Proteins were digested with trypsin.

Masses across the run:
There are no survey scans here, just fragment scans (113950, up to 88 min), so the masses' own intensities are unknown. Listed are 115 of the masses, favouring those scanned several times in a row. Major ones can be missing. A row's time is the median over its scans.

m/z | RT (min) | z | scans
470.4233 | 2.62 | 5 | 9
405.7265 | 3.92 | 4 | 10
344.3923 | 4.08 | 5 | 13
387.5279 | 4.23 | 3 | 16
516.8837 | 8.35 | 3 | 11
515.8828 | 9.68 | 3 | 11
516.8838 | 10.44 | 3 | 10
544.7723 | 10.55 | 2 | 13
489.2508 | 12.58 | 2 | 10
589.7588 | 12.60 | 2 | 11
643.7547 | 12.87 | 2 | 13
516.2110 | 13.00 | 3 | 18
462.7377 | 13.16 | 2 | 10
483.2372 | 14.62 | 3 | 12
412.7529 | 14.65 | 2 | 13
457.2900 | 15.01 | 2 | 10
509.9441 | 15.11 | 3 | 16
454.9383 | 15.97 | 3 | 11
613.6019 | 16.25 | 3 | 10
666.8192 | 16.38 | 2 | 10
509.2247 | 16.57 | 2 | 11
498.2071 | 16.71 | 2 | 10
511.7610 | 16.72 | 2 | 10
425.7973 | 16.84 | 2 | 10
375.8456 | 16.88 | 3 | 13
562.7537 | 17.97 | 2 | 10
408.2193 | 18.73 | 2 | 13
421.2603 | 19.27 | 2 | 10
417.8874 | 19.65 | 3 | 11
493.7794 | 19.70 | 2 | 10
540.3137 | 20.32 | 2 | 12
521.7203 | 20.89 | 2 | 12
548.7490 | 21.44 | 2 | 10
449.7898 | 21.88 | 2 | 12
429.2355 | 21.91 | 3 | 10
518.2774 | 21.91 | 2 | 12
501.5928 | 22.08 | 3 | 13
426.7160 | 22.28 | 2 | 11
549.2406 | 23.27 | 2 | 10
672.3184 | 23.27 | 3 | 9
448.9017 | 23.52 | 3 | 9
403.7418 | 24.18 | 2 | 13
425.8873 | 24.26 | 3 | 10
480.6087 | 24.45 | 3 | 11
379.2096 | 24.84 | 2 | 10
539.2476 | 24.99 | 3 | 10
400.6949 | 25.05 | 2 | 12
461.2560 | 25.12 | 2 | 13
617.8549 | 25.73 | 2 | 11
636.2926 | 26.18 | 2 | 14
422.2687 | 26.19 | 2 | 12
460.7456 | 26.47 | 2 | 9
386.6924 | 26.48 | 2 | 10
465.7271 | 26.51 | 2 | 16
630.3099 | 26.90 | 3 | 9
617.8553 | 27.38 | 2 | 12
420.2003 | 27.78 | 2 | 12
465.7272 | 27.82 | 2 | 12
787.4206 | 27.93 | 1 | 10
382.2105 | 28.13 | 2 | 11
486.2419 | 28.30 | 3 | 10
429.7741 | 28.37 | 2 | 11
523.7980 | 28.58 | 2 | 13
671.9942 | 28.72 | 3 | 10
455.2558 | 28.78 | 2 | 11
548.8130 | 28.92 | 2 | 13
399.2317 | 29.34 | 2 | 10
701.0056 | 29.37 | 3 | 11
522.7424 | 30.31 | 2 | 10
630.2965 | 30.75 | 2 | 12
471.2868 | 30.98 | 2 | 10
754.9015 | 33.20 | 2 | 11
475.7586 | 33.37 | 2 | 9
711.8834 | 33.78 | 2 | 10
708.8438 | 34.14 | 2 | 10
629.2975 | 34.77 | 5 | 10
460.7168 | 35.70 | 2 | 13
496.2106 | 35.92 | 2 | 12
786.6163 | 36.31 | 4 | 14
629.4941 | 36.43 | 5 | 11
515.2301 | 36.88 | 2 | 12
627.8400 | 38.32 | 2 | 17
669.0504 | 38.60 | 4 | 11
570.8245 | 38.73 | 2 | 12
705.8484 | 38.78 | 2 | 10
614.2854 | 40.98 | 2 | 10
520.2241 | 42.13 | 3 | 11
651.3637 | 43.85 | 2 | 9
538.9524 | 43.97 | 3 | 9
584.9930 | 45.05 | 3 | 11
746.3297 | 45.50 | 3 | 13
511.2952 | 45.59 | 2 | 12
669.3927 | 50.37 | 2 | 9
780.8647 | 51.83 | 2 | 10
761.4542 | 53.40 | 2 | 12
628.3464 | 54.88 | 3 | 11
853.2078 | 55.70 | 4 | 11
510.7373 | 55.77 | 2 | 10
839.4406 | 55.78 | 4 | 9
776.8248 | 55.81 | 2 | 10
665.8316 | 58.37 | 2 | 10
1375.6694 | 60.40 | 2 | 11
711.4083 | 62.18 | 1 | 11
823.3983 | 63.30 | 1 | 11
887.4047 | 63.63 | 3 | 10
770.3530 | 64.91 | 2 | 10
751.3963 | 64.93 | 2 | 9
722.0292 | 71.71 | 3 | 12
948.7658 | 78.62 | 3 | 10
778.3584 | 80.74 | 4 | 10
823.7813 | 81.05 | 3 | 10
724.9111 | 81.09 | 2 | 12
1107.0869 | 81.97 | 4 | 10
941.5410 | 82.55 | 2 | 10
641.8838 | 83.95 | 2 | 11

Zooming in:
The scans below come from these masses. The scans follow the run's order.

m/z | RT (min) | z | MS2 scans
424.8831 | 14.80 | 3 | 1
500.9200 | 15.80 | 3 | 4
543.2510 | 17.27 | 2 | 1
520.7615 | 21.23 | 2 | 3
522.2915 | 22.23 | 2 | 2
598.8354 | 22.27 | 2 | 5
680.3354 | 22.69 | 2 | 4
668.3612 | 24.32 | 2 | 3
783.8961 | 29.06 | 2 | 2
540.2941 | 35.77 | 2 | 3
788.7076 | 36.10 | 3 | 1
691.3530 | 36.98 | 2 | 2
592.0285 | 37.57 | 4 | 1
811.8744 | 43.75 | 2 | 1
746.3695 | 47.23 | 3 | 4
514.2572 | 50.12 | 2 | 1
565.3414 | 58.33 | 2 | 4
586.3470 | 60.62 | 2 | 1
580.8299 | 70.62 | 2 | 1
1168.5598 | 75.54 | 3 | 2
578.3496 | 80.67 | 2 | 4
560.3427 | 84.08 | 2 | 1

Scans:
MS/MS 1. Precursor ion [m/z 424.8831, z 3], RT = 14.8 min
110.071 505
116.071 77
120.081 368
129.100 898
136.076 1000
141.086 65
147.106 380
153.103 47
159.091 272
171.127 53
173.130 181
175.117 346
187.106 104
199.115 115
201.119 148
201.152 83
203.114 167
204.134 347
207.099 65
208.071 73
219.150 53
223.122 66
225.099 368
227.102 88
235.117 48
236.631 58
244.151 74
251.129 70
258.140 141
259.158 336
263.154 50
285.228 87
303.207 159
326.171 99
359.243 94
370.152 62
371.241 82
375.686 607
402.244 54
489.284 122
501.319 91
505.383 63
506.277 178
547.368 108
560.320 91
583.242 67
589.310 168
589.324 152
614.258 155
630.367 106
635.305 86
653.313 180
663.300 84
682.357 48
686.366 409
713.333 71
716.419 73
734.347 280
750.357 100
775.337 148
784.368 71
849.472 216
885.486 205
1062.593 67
Marked peaks: 204.134 -> y2+; 303.207 -> y3+; 489.284 -> y4+; 560.320 -> y5+; 885.486 -> y8+; 614.258 -> b5+; 713.333 -> b6+; 784.368 -> b7+; 187.106 -> y2-NH3+; 236.631 -> y4-NH3++; 370.152 -> b3-H2O+; 326.171 -> internal-PEV; 682.357 -> internal-PEVAWV; 110.071 -> H immonium; 136.076 -> Y immonium; 159.091 -> W immonium
Candidate: YSHPEVAWVGK, high, 99%

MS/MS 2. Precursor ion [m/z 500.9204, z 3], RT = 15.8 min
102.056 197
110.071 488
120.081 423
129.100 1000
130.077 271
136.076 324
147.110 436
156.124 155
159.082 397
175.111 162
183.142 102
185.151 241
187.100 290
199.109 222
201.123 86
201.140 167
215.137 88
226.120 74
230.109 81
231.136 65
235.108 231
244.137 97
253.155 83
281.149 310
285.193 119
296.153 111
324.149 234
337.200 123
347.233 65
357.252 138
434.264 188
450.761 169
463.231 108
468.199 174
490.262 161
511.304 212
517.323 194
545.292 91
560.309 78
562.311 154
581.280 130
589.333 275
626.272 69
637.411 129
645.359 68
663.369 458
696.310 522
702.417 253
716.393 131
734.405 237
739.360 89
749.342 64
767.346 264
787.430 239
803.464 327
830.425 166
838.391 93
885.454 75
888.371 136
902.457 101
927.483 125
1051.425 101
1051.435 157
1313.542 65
Marked peaks: 147.110 -> y1+; 347.233 -> y3+; 434.264 -> y4+; 562.311 -> y5+; 663.369 -> y6+; 734.405 -> y7+; 324.149 -> b2+; 468.199 -> b4+; 581.280 -> b5+; 696.310 -> b6+; 767.346 -> b7+; 838.391 -> b8+; 545.292 -> y5-NH3+; 645.359 -> y6-H2O+; 716.393 -> y7-H2O+; 787.430 -> y8-H2O+; 902.457 -> y9-H2O+; 749.342 -> b7-H2O+; 296.153 -> a2+; 110.071 -> H immonium
Candidate: HWGSLDAATQSSIK, fairly high, 90% or HWGSLDAATQTSVK, very low, 10%
The evidence is split between these peptides.

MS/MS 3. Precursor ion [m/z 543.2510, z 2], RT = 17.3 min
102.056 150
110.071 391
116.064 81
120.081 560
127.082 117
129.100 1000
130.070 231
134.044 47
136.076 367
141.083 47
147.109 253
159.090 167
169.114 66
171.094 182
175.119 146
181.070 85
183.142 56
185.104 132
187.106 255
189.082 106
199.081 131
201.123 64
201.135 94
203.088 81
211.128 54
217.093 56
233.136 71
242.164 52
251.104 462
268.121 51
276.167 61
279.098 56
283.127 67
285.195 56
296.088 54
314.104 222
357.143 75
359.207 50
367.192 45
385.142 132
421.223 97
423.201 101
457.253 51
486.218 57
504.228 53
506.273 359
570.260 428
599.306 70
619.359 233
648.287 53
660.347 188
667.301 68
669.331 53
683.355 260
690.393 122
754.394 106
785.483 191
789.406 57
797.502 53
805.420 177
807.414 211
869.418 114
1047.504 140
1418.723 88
Marked peaks: 175.119 -> y1+; 276.167 -> y2+; 423.201 -> y3+; 683.355 -> y5+; 754.394 -> y6+; 869.418 -> y7+; 506.273 -> y4-CH4SO+; 619.359 -> y5-CH4SO+; 690.393 -> y6-CH4SO+; 805.420 -> y7-CH4SO+; 102.056 -> a1+; 120.081 -> F immonium
Candidate: ESDALFM[Oxidation]TR, high, 99%

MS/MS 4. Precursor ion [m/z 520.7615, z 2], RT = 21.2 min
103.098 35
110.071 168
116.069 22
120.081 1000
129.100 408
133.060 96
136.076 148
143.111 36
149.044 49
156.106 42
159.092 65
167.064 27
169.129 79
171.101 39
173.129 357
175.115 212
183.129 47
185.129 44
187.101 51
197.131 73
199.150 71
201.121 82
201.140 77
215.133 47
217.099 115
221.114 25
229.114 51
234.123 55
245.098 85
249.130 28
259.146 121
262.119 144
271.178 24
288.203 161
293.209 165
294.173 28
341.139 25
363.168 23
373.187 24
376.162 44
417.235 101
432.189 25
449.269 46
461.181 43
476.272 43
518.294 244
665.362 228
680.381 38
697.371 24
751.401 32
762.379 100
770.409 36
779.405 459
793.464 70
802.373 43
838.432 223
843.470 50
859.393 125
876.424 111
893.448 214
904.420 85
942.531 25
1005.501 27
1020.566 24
Marked peaks: 288.203 -> y2+; 518.294 -> y4+; 665.362 -> y5+; 779.405 -> y6+; 893.448 -> y7+; 262.119 -> b2+; 376.162 -> b3+; 271.178 -> y2-NH3+; 762.379 -> y6-NH3+; 876.424 -> y7-NH3+; 234.123 -> a2+; 363.168 -> internal-NFT; 120.081 -> F immonium
Candidate: FNNFTEIR, high, 99%

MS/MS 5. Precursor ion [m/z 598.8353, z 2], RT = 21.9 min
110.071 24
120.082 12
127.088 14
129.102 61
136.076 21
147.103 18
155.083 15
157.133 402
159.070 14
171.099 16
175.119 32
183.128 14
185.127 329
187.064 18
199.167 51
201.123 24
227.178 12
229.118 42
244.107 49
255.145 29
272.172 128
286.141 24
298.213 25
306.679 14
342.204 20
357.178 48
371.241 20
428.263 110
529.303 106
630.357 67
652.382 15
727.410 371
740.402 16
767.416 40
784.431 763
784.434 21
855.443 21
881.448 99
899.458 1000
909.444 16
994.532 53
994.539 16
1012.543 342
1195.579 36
Marked peaks: 175.119 -> y1+; 272.172 -> y2+; 371.241 -> y3+; 428.263 -> y4+; 630.357 -> y6+; 727.410 -> y7+; 784.431 -> y8+; 899.458 -> y9+; 1012.543 -> y10+; 185.127 -> b2+; 298.213 -> b3+; 255.145 -> y2-NH3+; 306.679 -> y6-H2O++; 881.448 -> y9-H2O+; 994.532 -> y10-H2O+; 157.133 -> a2+; 127.088 -> internal-GP-CO; 155.083 -> internal-GP; 201.123 -> internal-ID-CO; 229.118 -> internal-ID; 286.141 -> internal-IDG; 342.204 -> internal-LID; 357.178 -> internal-GPTT
Candidate: ALIDGPTTGVPR, high, 99%

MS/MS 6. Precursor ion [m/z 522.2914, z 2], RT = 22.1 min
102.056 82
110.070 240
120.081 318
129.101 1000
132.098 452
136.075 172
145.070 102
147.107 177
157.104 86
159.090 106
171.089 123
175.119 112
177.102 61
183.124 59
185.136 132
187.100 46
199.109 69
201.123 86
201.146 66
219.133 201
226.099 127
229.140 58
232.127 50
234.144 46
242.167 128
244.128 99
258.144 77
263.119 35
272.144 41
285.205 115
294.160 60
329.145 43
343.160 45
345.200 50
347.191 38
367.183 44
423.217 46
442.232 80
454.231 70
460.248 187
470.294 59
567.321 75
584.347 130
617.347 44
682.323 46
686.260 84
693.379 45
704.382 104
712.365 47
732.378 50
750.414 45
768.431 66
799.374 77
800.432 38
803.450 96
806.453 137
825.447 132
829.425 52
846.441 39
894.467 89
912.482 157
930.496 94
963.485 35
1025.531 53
Marked peaks: 219.133 -> y2+; 460.248 -> y5+; 930.496 -> y9+; 470.294 -> b4+; 584.347 -> b5+; 768.431 -> b7+; 825.447 -> b8+; 912.482 -> b9+; 201.123 -> y2-H2O+; 258.144 -> y3-H2O+; 442.232 -> y5-H2O+; 567.321 -> b5-NH3+; 750.414 -> b7-H2O+; 894.467 -> b9-H2O+; 329.145 -> internal-PSGS; 343.160 -> internal-LDN
Candidate: IKLDNPSGSL, high, 99%

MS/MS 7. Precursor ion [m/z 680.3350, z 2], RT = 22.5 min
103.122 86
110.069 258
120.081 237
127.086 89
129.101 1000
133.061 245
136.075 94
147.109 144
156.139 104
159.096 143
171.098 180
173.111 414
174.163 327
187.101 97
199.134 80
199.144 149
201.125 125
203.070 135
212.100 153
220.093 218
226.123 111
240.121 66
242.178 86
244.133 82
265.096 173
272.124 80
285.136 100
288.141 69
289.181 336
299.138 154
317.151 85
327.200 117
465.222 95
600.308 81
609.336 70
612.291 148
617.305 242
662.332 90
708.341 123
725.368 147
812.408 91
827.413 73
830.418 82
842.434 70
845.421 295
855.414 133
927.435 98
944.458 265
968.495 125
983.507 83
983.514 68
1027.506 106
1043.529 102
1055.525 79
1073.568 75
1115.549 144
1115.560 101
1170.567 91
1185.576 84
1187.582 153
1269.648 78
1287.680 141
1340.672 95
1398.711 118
Marked peaks: 133.061 -> y1+; 220.093 -> y2+; 617.305 -> y5+; 830.418 -> y7+; 944.458 -> y8+; 1043.529 -> y9+; 1187.582 -> y11+; 317.151 -> b4+; 1027.506 -> b10+; 812.408 -> y7-H2O+; 927.435 -> y8-NH3+; 1170.567 -> y11-NH3+; 212.100 -> b3-H2O+; 299.138 -> b4-H2O+; 725.368 -> b8-H2O+; 465.222 -> internal-NNVH; 110.069 -> H immonium; 120.081 -> F immonium
Candidate: ATGSVNNVHFLSN, high, 99%

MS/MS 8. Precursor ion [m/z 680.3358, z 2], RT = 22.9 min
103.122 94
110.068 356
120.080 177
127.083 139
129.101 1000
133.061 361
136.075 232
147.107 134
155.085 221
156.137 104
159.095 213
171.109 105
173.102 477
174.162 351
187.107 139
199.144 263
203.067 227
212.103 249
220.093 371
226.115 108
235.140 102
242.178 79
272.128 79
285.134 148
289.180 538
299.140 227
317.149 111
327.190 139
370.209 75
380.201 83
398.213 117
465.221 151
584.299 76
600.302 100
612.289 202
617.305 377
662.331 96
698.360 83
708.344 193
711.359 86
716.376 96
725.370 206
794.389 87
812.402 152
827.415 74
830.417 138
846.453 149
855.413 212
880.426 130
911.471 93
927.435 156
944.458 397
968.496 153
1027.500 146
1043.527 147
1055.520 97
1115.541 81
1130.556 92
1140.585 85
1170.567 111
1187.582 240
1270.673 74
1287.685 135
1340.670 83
The same precursor as scan 7 and at about the same time. The peaks in common include scan 7's b10+, y1+, y2+, y5+, y7+, y8+, y9+ and y11+.
Marked peaks: 133.061 -> y1+; 220.093 -> y2+; 617.305 -> y5+; 716.376 -> y6+; 830.417 -> y7+; 944.458 -> y8+; 1043.527 -> y9+; 1130.556 -> y10+; 1187.582 -> y11+; 317.149 -> b4+; 880.426 -> b9+; 1027.500 -> b10+; 1140.585 -> b11+; 203.067 -> y2-NH3+; 698.360 -> y6-H2O+; 812.402 -> y7-H2O+; 927.435 -> y8-NH3+; 1170.567 -> y11-NH3+; 212.103 -> b3-H2O+; 299.140 -> b4-H2O+; 465.221 -> internal-NNVH; 120.080 -> F immonium
Candidate: ATGSVNNVHFLSN, high, 99%

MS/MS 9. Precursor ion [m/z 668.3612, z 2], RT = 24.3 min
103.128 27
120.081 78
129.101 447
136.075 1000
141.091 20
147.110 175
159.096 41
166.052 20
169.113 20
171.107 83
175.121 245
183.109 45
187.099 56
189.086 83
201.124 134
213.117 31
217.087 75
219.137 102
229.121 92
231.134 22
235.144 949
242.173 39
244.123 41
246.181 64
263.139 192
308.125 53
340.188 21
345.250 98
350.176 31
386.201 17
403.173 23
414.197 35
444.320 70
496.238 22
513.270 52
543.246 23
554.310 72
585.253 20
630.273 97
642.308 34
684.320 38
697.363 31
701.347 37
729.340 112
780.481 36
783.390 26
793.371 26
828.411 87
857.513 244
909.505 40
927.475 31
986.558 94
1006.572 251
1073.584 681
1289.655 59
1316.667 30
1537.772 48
Marked peaks: 147.110 -> y1+; 246.181 -> y2+; 345.250 -> y3+; 444.320 -> y4+; 857.513 -> y8+; 986.558 -> y9+; 1073.584 -> y10+; 263.139 -> b2+; 350.176 -> b3+; 235.144 -> a2+; 414.197 -> internal-GENL; 136.075 -> Y immonium
Candidate: YVSEGENLVVVK, high, 99%

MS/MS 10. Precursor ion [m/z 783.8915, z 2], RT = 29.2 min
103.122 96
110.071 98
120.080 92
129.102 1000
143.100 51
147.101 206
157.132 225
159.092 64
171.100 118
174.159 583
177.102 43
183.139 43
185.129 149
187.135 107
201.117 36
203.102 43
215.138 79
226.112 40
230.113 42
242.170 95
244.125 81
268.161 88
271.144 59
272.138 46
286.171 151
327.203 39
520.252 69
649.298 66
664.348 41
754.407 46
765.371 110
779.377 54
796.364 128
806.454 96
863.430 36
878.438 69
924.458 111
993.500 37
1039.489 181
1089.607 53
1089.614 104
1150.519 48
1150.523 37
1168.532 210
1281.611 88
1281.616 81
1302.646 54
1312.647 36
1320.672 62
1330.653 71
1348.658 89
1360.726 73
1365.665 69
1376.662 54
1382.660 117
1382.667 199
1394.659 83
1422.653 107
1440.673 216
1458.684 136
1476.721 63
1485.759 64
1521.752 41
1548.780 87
Marked peaks: 520.252 -> y5+; 649.298 -> y6+; 796.364 -> y7+; 924.458 -> y8+; 1039.489 -> y9+; 1168.532 -> y10+; 1281.616 -> y11+; 1382.660 -> y12+; 185.129 -> b2+; 129.102 -> y1-H2O+; 1150.519 -> y10-H2O+; 268.161 -> b3-H2O+; 754.407 -> b7-NH3+; 157.132 -> a2+; 120.080 -> F immonium
Candidate: AITLEDKFENMGAK, high, 99%

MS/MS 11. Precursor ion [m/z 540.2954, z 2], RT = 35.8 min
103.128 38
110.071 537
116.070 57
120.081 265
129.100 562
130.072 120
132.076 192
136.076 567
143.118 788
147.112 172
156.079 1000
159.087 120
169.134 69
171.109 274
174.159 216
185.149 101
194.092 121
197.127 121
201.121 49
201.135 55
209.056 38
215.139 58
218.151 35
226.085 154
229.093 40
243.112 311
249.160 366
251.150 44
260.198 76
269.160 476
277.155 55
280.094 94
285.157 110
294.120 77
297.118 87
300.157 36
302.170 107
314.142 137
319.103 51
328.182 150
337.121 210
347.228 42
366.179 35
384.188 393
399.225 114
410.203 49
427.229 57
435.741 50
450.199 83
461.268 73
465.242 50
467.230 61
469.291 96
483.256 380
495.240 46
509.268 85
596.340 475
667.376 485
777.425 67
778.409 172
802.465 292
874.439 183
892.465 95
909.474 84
Marked peaks: 156.079 -> y1+; 269.160 -> y2+; 384.188 -> y3+; 483.256 -> y4+; 596.340 -> y5+; 667.376 -> y6+; 909.474 -> y8+; 285.157 -> b3+; 251.150 -> y2-H2O+; 366.179 -> y3-H2O+; 465.242 -> y4-H2O+; 777.425 -> y7-H2O+; 778.409 -> y7-NH3+; 467.230 -> b5-NH3+; 143.118 -> a2+; 399.225 -> internal-ALVD; 427.229 -> internal-LNQA; 110.071 -> H immonium
Candidate: GLNQALVDLH, high, 99%

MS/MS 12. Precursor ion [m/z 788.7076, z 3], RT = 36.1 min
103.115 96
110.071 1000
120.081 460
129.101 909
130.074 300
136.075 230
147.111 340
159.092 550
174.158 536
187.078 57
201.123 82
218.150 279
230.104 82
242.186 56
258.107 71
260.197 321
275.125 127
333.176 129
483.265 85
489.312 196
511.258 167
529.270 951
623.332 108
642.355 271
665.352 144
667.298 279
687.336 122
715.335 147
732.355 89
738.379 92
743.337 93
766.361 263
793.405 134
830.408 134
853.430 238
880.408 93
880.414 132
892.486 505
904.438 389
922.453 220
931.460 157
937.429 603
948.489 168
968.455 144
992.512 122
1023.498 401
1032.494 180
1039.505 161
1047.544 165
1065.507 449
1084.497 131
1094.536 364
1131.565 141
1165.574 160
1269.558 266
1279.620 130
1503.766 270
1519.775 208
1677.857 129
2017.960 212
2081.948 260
Marked peaks: 147.111 -> y1+; 260.197 -> y2+; 665.352 -> y5+; 333.176 -> y5++; 793.405 -> y6+; 922.453 -> y7+; 1023.498 -> y8+; 1094.536 -> y9+; 1165.574 -> y10+; 1279.620 -> y11+; 275.125 -> b2+; 667.298 -> b5+; 766.361 -> b6+; 880.408 -> b7+; 937.429 -> b8+; 1084.497 -> b9+; 129.101 -> y1-H2O+; 242.186 -> y2-H2O+; 904.438 -> y7-H2O+; 258.107 -> internal-EQ; 110.071 -> H immonium; 120.081 -> F immonium; 136.075 -> Y immonium
Candidate: HHQTYVNGFNAATEQFEELK with an M+1 precursor, high, 99%

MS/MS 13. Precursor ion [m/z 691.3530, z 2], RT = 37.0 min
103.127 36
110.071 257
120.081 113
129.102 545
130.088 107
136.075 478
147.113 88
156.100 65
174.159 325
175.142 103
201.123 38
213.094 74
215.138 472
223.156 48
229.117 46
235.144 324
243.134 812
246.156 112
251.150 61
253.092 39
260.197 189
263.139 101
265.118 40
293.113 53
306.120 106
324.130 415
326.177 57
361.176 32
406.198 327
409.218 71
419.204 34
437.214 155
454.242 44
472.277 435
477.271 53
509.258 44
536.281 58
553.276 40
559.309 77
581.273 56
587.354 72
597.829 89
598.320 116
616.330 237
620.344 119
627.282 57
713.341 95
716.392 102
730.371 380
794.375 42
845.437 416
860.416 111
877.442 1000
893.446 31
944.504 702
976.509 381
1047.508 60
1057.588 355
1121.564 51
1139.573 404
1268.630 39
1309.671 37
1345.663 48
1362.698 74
Marked peaks: 147.113 -> y1+; 260.197 -> y2+; 472.277 -> y4+; 559.309 -> y5+; 616.330 -> y6+; 730.371 -> y7+; 877.442 -> y8+; 976.509 -> y9+; 1139.573 -> y10+; 243.134 -> b2+; 406.198 -> b3+; 129.102 -> y1-H2O+; 130.088 -> y1-NH3+; 598.320 -> y6-H2O+; 713.341 -> y7-NH3+; 860.416 -> y8-NH3+; 1121.564 -> y10-H2O+; 215.138 -> a2+; 201.123 -> internal-DI-CO; 229.117 -> internal-DI; 235.144 -> internal-YV-CO; 263.139 -> internal-YV; 265.118 -> internal-EY-CO; 293.113 -> internal-EY; 120.081 -> F immonium; 136.075 -> Y immonium
Candidate: LEYVFNGSPDIK, high, 99%

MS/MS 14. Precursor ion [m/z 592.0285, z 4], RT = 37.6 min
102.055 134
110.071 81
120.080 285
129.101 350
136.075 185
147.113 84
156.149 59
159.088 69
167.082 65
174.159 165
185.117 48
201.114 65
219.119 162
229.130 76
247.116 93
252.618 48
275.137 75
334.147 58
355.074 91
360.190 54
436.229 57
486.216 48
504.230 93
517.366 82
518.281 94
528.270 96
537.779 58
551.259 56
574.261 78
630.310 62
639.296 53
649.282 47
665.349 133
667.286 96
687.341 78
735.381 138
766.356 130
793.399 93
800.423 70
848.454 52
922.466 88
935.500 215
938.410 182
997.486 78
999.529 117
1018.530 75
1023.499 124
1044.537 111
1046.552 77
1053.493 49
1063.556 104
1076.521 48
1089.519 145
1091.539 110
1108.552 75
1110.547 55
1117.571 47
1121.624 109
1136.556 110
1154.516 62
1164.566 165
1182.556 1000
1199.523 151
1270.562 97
Marked peaks: 147.113 -> y1+; 518.281 -> y4+; 665.349 -> y5+; 793.399 -> y6+; 922.466 -> y7+; 1023.499 -> y8+; 504.230 -> b4+; 252.618 -> b4++; 667.286 -> b5+; 334.147 -> b5++; 766.356 -> b6+; 938.410 -> b8+; 1199.523 -> b10+; 1270.562 -> b11+; 129.101 -> y1-H2O+; 1076.521 -> y9-H2O+; 486.216 -> b4-H2O+; 649.282 -> b5-H2O+; 639.296 -> a5+; 102.055 -> E immonium; 110.071 -> H immonium; 120.080 -> F immonium; 136.075 -> Y immonium
Candidate: HHQTYVN[Deamidated]GFNAATEQFEELK with an M+1 precursor, fairly high, 85%

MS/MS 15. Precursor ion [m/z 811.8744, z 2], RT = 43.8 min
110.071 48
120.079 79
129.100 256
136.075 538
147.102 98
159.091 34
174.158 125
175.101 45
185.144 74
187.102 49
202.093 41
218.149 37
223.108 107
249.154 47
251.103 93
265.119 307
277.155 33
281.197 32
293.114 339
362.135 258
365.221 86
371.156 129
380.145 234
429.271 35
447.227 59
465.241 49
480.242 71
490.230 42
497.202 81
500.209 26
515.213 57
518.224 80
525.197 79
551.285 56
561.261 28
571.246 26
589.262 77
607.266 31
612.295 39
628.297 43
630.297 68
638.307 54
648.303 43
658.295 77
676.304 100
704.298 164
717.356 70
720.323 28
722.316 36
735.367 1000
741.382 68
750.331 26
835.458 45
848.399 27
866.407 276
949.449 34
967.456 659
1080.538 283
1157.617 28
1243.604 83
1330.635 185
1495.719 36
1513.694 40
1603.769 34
Marked peaks: 218.149 -> y2+; 365.221 -> y3+; 480.242 -> y4+; 551.285 -> y5+; 735.367 -> y7+; 866.407 -> y8+; 967.456 -> y9+; 1080.538 -> y10+; 1243.604 -> y11+; 1330.635 -> y12+; 293.114 -> b2+; 380.145 -> b3+; 717.356 -> y7-H2O+; 848.399 -> y8-H2O+; 949.449 -> y9-H2O+; 362.135 -> b3-H2O+; 525.197 -> b4-H2O+; 265.119 -> a2+; 223.108 -> internal-SY-CO; 251.103 -> internal-SY; 277.155 -> internal-YI; 371.156 -> internal-PSAD; 518.224 -> internal-PSADF; 589.262 -> internal-PSADFA; 120.079 -> F immonium; 136.075 -> Y immonium
Candidate: YESYITMPSADFAK, high, 99%

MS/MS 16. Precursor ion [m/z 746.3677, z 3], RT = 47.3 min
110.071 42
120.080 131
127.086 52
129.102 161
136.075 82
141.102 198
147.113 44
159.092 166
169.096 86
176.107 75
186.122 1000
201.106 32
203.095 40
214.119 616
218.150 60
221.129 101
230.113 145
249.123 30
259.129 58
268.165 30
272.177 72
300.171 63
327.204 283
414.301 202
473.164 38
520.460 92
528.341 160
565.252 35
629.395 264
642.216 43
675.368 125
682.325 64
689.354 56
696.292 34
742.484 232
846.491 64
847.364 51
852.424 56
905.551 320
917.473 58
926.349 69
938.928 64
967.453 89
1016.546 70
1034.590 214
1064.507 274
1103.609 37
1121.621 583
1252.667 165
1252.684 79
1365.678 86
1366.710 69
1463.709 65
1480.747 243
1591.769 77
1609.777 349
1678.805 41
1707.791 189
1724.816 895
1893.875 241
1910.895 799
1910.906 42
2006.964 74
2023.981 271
Marked peaks: 147.113 -> y1+; 629.395 -> y5+; 742.484 -> y6+; 905.551 -> y7+; 1034.590 -> y8+; 1121.621 -> y9+; 1252.667 -> y10+; 1366.710 -> y11+; 1480.747 -> y12+; 1609.777 -> y13+; 1724.816 -> y14+; 1910.895 -> y15+; 2023.981 -> y16+; 214.119 -> b2+; 327.204 -> b3+; 129.102 -> y1-H2O+; 1103.609 -> y9-H2O+; 1463.709 -> y12-NH3+; 1591.769 -> y13-H2O+; 1707.791 -> y14-NH3+; 1893.875 -> y15-NH3+; 2006.964 -> y16-NH3+; 186.122 -> a2+; 272.177 -> internal-LW-CO; 300.171 -> internal-LW; 473.164 -> internal-DENN; 136.075 -> Y immonium; 159.092 -> W immonium
Candidate: NVLWDENNMSEYLTNPK[Trimethyl]K, fairly high, 90%

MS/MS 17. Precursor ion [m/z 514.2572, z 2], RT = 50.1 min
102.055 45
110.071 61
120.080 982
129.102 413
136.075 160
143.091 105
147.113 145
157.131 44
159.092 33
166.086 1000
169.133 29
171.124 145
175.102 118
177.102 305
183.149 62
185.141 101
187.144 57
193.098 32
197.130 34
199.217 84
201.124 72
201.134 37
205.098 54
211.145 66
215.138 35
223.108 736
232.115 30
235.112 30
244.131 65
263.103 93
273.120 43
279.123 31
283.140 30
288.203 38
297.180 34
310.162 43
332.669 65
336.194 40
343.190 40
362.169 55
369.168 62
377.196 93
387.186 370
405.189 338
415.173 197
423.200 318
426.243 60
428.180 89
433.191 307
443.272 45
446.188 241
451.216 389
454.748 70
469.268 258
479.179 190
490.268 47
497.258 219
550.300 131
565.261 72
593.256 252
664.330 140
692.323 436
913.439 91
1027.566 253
Marked peaks: 166.086 -> y1+; 223.108 -> y2+; 336.194 -> y3+; 446.188 -> b4+; 593.256 -> b5+; 692.323 -> b6+; 205.098 -> y2-H2O+; 428.180 -> b4-H2O+; 423.200 -> b8-NH3++; 565.261 -> a5+; 664.330 -> a6+; 362.169 -> internal-DFV; 490.268 -> internal-KDFV; 120.080 -> F immonium
Candidate: SDKDFVIGF, high, 99%

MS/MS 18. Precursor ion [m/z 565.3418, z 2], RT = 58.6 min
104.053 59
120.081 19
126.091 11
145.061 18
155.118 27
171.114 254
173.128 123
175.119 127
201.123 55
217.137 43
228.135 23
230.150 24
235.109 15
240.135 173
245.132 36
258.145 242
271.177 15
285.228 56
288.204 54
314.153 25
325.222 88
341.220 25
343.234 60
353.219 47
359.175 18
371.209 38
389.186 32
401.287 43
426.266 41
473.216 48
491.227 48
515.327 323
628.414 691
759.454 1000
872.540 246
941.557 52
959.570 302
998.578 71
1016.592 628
Marked peaks: 175.119 -> y1+; 288.204 -> y2+; 401.287 -> y3+; 515.327 -> y4+; 628.414 -> y5+; 759.454 -> y6+; 872.540 -> y7+; 959.570 -> y8+; 1016.592 -> y9+; 171.114 -> b2+; 258.145 -> b3+; 271.177 -> y2-NH3+; 941.557 -> y8-H2O+; 998.578 -> y9-H2O+; 240.135 -> b3-H2O+; 353.219 -> b4-H2O+; 230.150 -> a3+; 145.061 -> internal-GS; 173.128 -> internal-SL-CO; 201.123 -> internal-SL; 217.137 -> internal-LM-CO; 228.135 -> internal-LN; 245.132 -> internal-LM; 341.220 -> internal-LNI; 359.175 -> internal-MLN; 389.186 -> internal-GSLM; 104.053 -> M immonium
Candidate: LGSLMLNILR, high, 99%

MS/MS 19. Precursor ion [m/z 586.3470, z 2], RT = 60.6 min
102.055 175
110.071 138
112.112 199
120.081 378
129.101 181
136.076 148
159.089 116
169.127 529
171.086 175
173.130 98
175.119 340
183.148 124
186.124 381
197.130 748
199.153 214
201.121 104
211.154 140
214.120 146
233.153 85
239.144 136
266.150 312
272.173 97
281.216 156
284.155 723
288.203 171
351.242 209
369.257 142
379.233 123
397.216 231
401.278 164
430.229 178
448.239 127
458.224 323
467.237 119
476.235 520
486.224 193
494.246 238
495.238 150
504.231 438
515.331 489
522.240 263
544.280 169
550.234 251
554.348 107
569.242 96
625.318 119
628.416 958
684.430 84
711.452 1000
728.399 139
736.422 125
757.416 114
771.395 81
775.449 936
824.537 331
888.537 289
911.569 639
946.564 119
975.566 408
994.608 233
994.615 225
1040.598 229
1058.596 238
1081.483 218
Compared with scan 18, this peptide measures about 42.01 Da heavier. The peaks in common include that scan's y1+, y2+, y4+ and y5+.
Marked peaks: 175.119 -> y1+; 288.203 -> y2+; 515.331 -> y4+; 628.416 -> y5+; 775.449 -> y6+; 888.537 -> y7+; 975.566 -> y8+; 197.130 -> b2+; 544.280 -> b5+; 711.452 -> y6-CH4SO+; 824.537 -> y7-CH4SO+; 911.569 -> y8-CH4SO+; 266.150 -> b3-H2O+; 379.233 -> b4-H2O+; 112.112 -> a1+; 554.348 -> parent-CH4SO++
Candidate: [Delta:H(2)C(2)]-LGSLM[Oxidation]LNILR, medium, 65%

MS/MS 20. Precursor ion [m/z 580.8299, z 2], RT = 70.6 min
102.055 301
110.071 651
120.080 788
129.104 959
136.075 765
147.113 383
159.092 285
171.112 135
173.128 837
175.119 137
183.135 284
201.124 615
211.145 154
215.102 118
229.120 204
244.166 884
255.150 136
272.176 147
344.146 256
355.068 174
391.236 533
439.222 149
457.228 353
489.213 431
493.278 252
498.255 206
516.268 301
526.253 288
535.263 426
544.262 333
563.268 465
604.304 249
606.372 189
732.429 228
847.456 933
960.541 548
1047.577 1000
Marked peaks: 147.113 -> y1+; 244.166 -> y2+; 391.236 -> y3+; 732.429 -> y6+; 847.456 -> y7+; 960.541 -> y8+; 1047.577 -> y9+; 201.124 -> b2+; 544.262 -> b5+; 129.104 -> y1-H2O+; 526.253 -> b5-H2O+; 173.128 -> a2+; 516.268 -> a5+; 229.120 -> internal-ID; 344.146 -> internal-IDD; 457.228 -> internal-IDDL; 120.080 -> F immonium
Candidate: ISIDDLLFPK, high, 99%

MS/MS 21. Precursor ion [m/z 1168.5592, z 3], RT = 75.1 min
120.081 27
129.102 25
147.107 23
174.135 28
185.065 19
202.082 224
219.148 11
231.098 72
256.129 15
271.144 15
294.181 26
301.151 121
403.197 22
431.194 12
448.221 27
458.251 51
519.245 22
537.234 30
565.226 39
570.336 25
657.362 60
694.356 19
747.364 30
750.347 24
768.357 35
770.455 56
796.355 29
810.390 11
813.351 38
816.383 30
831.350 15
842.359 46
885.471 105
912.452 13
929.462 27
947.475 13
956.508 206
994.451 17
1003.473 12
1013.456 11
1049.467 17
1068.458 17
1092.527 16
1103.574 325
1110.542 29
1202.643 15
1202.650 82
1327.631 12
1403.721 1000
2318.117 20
Marked peaks: nothing assigned
Candidate: no confident match

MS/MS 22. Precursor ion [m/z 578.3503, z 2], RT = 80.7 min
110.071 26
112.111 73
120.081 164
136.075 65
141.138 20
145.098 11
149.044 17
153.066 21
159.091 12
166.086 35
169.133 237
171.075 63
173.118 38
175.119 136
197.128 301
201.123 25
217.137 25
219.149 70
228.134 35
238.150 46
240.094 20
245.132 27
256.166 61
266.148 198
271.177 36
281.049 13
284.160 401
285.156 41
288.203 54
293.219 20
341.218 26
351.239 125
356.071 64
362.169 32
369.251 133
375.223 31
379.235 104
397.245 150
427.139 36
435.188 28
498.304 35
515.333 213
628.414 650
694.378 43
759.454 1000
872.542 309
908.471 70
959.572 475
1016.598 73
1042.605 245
Against scan 18, the neutral mass is about 26.02 Da heavier. The peaks in common include that scan's y1+, y2+, y4+, y5+, y6+, y7+, y8+ and y9+. Shifted by that mass: that scan's b2+ to 197.128, b3+ to 284.160.
Marked peaks: 175.119 -> y1+; 288.203 -> y2+; 515.333 -> y4+; 628.414 -> y5+; 759.454 -> y6+; 872.542 -> y7+; 959.572 -> y8+; 1016.598 -> y9+; 197.128 -> b2+; 284.160 -> b3+; 397.245 -> b4+; 271.177 -> y2-NH3+; 498.304 -> y4-NH3+; 266.148 -> b3-H2O+; 379.235 -> b4-H2O+; 112.111 -> a1+; 169.133 -> a2+; 256.166 -> a3+; 369.251 -> a4+; 201.123 -> internal-SL; 217.137 -> internal-LM-CO; 228.134 -> internal-LN; 245.132 -> internal-LM; 341.218 -> internal-LNI
Candidate: [Delta:H(2)C(2)]-LGSLMLNILR, fairly high, 85%

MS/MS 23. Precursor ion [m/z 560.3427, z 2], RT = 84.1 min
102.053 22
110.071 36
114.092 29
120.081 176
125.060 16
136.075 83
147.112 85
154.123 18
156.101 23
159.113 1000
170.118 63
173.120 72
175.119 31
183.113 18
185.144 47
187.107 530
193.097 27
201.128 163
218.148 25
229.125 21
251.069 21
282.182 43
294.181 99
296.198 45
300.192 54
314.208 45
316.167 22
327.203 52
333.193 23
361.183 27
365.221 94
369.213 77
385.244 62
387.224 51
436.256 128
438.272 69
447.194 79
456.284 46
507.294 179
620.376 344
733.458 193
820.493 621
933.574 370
Marked peaks: 147.112 -> y1+; 294.181 -> y2+; 365.221 -> y3+; 436.256 -> y4+; 507.294 -> y5+; 620.376 -> y6+; 733.458 -> y7+; 820.493 -> y8+; 933.574 -> y9+; 187.107 -> b2+; 300.192 -> b3+; 387.224 -> b4+; 282.182 -> b3-H2O+; 369.213 -> b4-H2O+; 159.113 -> a2+; 296.198 -> internal-LSI-H2O; 314.208 -> internal-LSI; 327.203 -> internal-LAAA; 385.244 -> internal-SILA; 120.081 -> F immonium
Candidate: SVLSILAAAFK, high, 99%

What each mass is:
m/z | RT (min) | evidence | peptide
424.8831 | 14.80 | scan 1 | YSHPEVAWVGK
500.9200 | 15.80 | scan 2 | HWGSLDAATQSSIK
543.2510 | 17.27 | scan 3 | ESDALFM[Oxidation]TR
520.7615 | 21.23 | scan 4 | FNNFTEIR
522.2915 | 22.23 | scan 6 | IKLDNPSGSL
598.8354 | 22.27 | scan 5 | ALIDGPTTGVPR
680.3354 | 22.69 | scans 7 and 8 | ATGSVNNVHFLSN
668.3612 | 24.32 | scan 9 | YVSEGENLVVVK
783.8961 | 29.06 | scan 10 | AITLEDKFENMGAK
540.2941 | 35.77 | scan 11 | GLNQALVDLH
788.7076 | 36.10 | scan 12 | HHQTYVNGFNAATEQFEELK with an M+1 precursor
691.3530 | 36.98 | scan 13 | LEYVFNGSPDIK
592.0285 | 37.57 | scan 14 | HHQTYVN[Deamidated]GFNAATEQFEELK with an M+1 precursor
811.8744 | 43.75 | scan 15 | YESYITMPSADFAK
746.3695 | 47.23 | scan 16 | NVLWDENNMSEYLTNPK[Trimethyl]K
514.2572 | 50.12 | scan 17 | SDKDFVIGF
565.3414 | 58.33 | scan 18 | LGSLMLNILR
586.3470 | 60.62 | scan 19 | [Delta:H(2)C(2)]-LGSLM[Oxidation]LNILR (uncertain)
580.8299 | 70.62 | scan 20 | ISIDDLLFPK
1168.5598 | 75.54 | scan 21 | unknown
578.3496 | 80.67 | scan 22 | [Delta:H(2)C(2)]-LGSLMLNILR
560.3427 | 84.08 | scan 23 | SVLSILAAAFK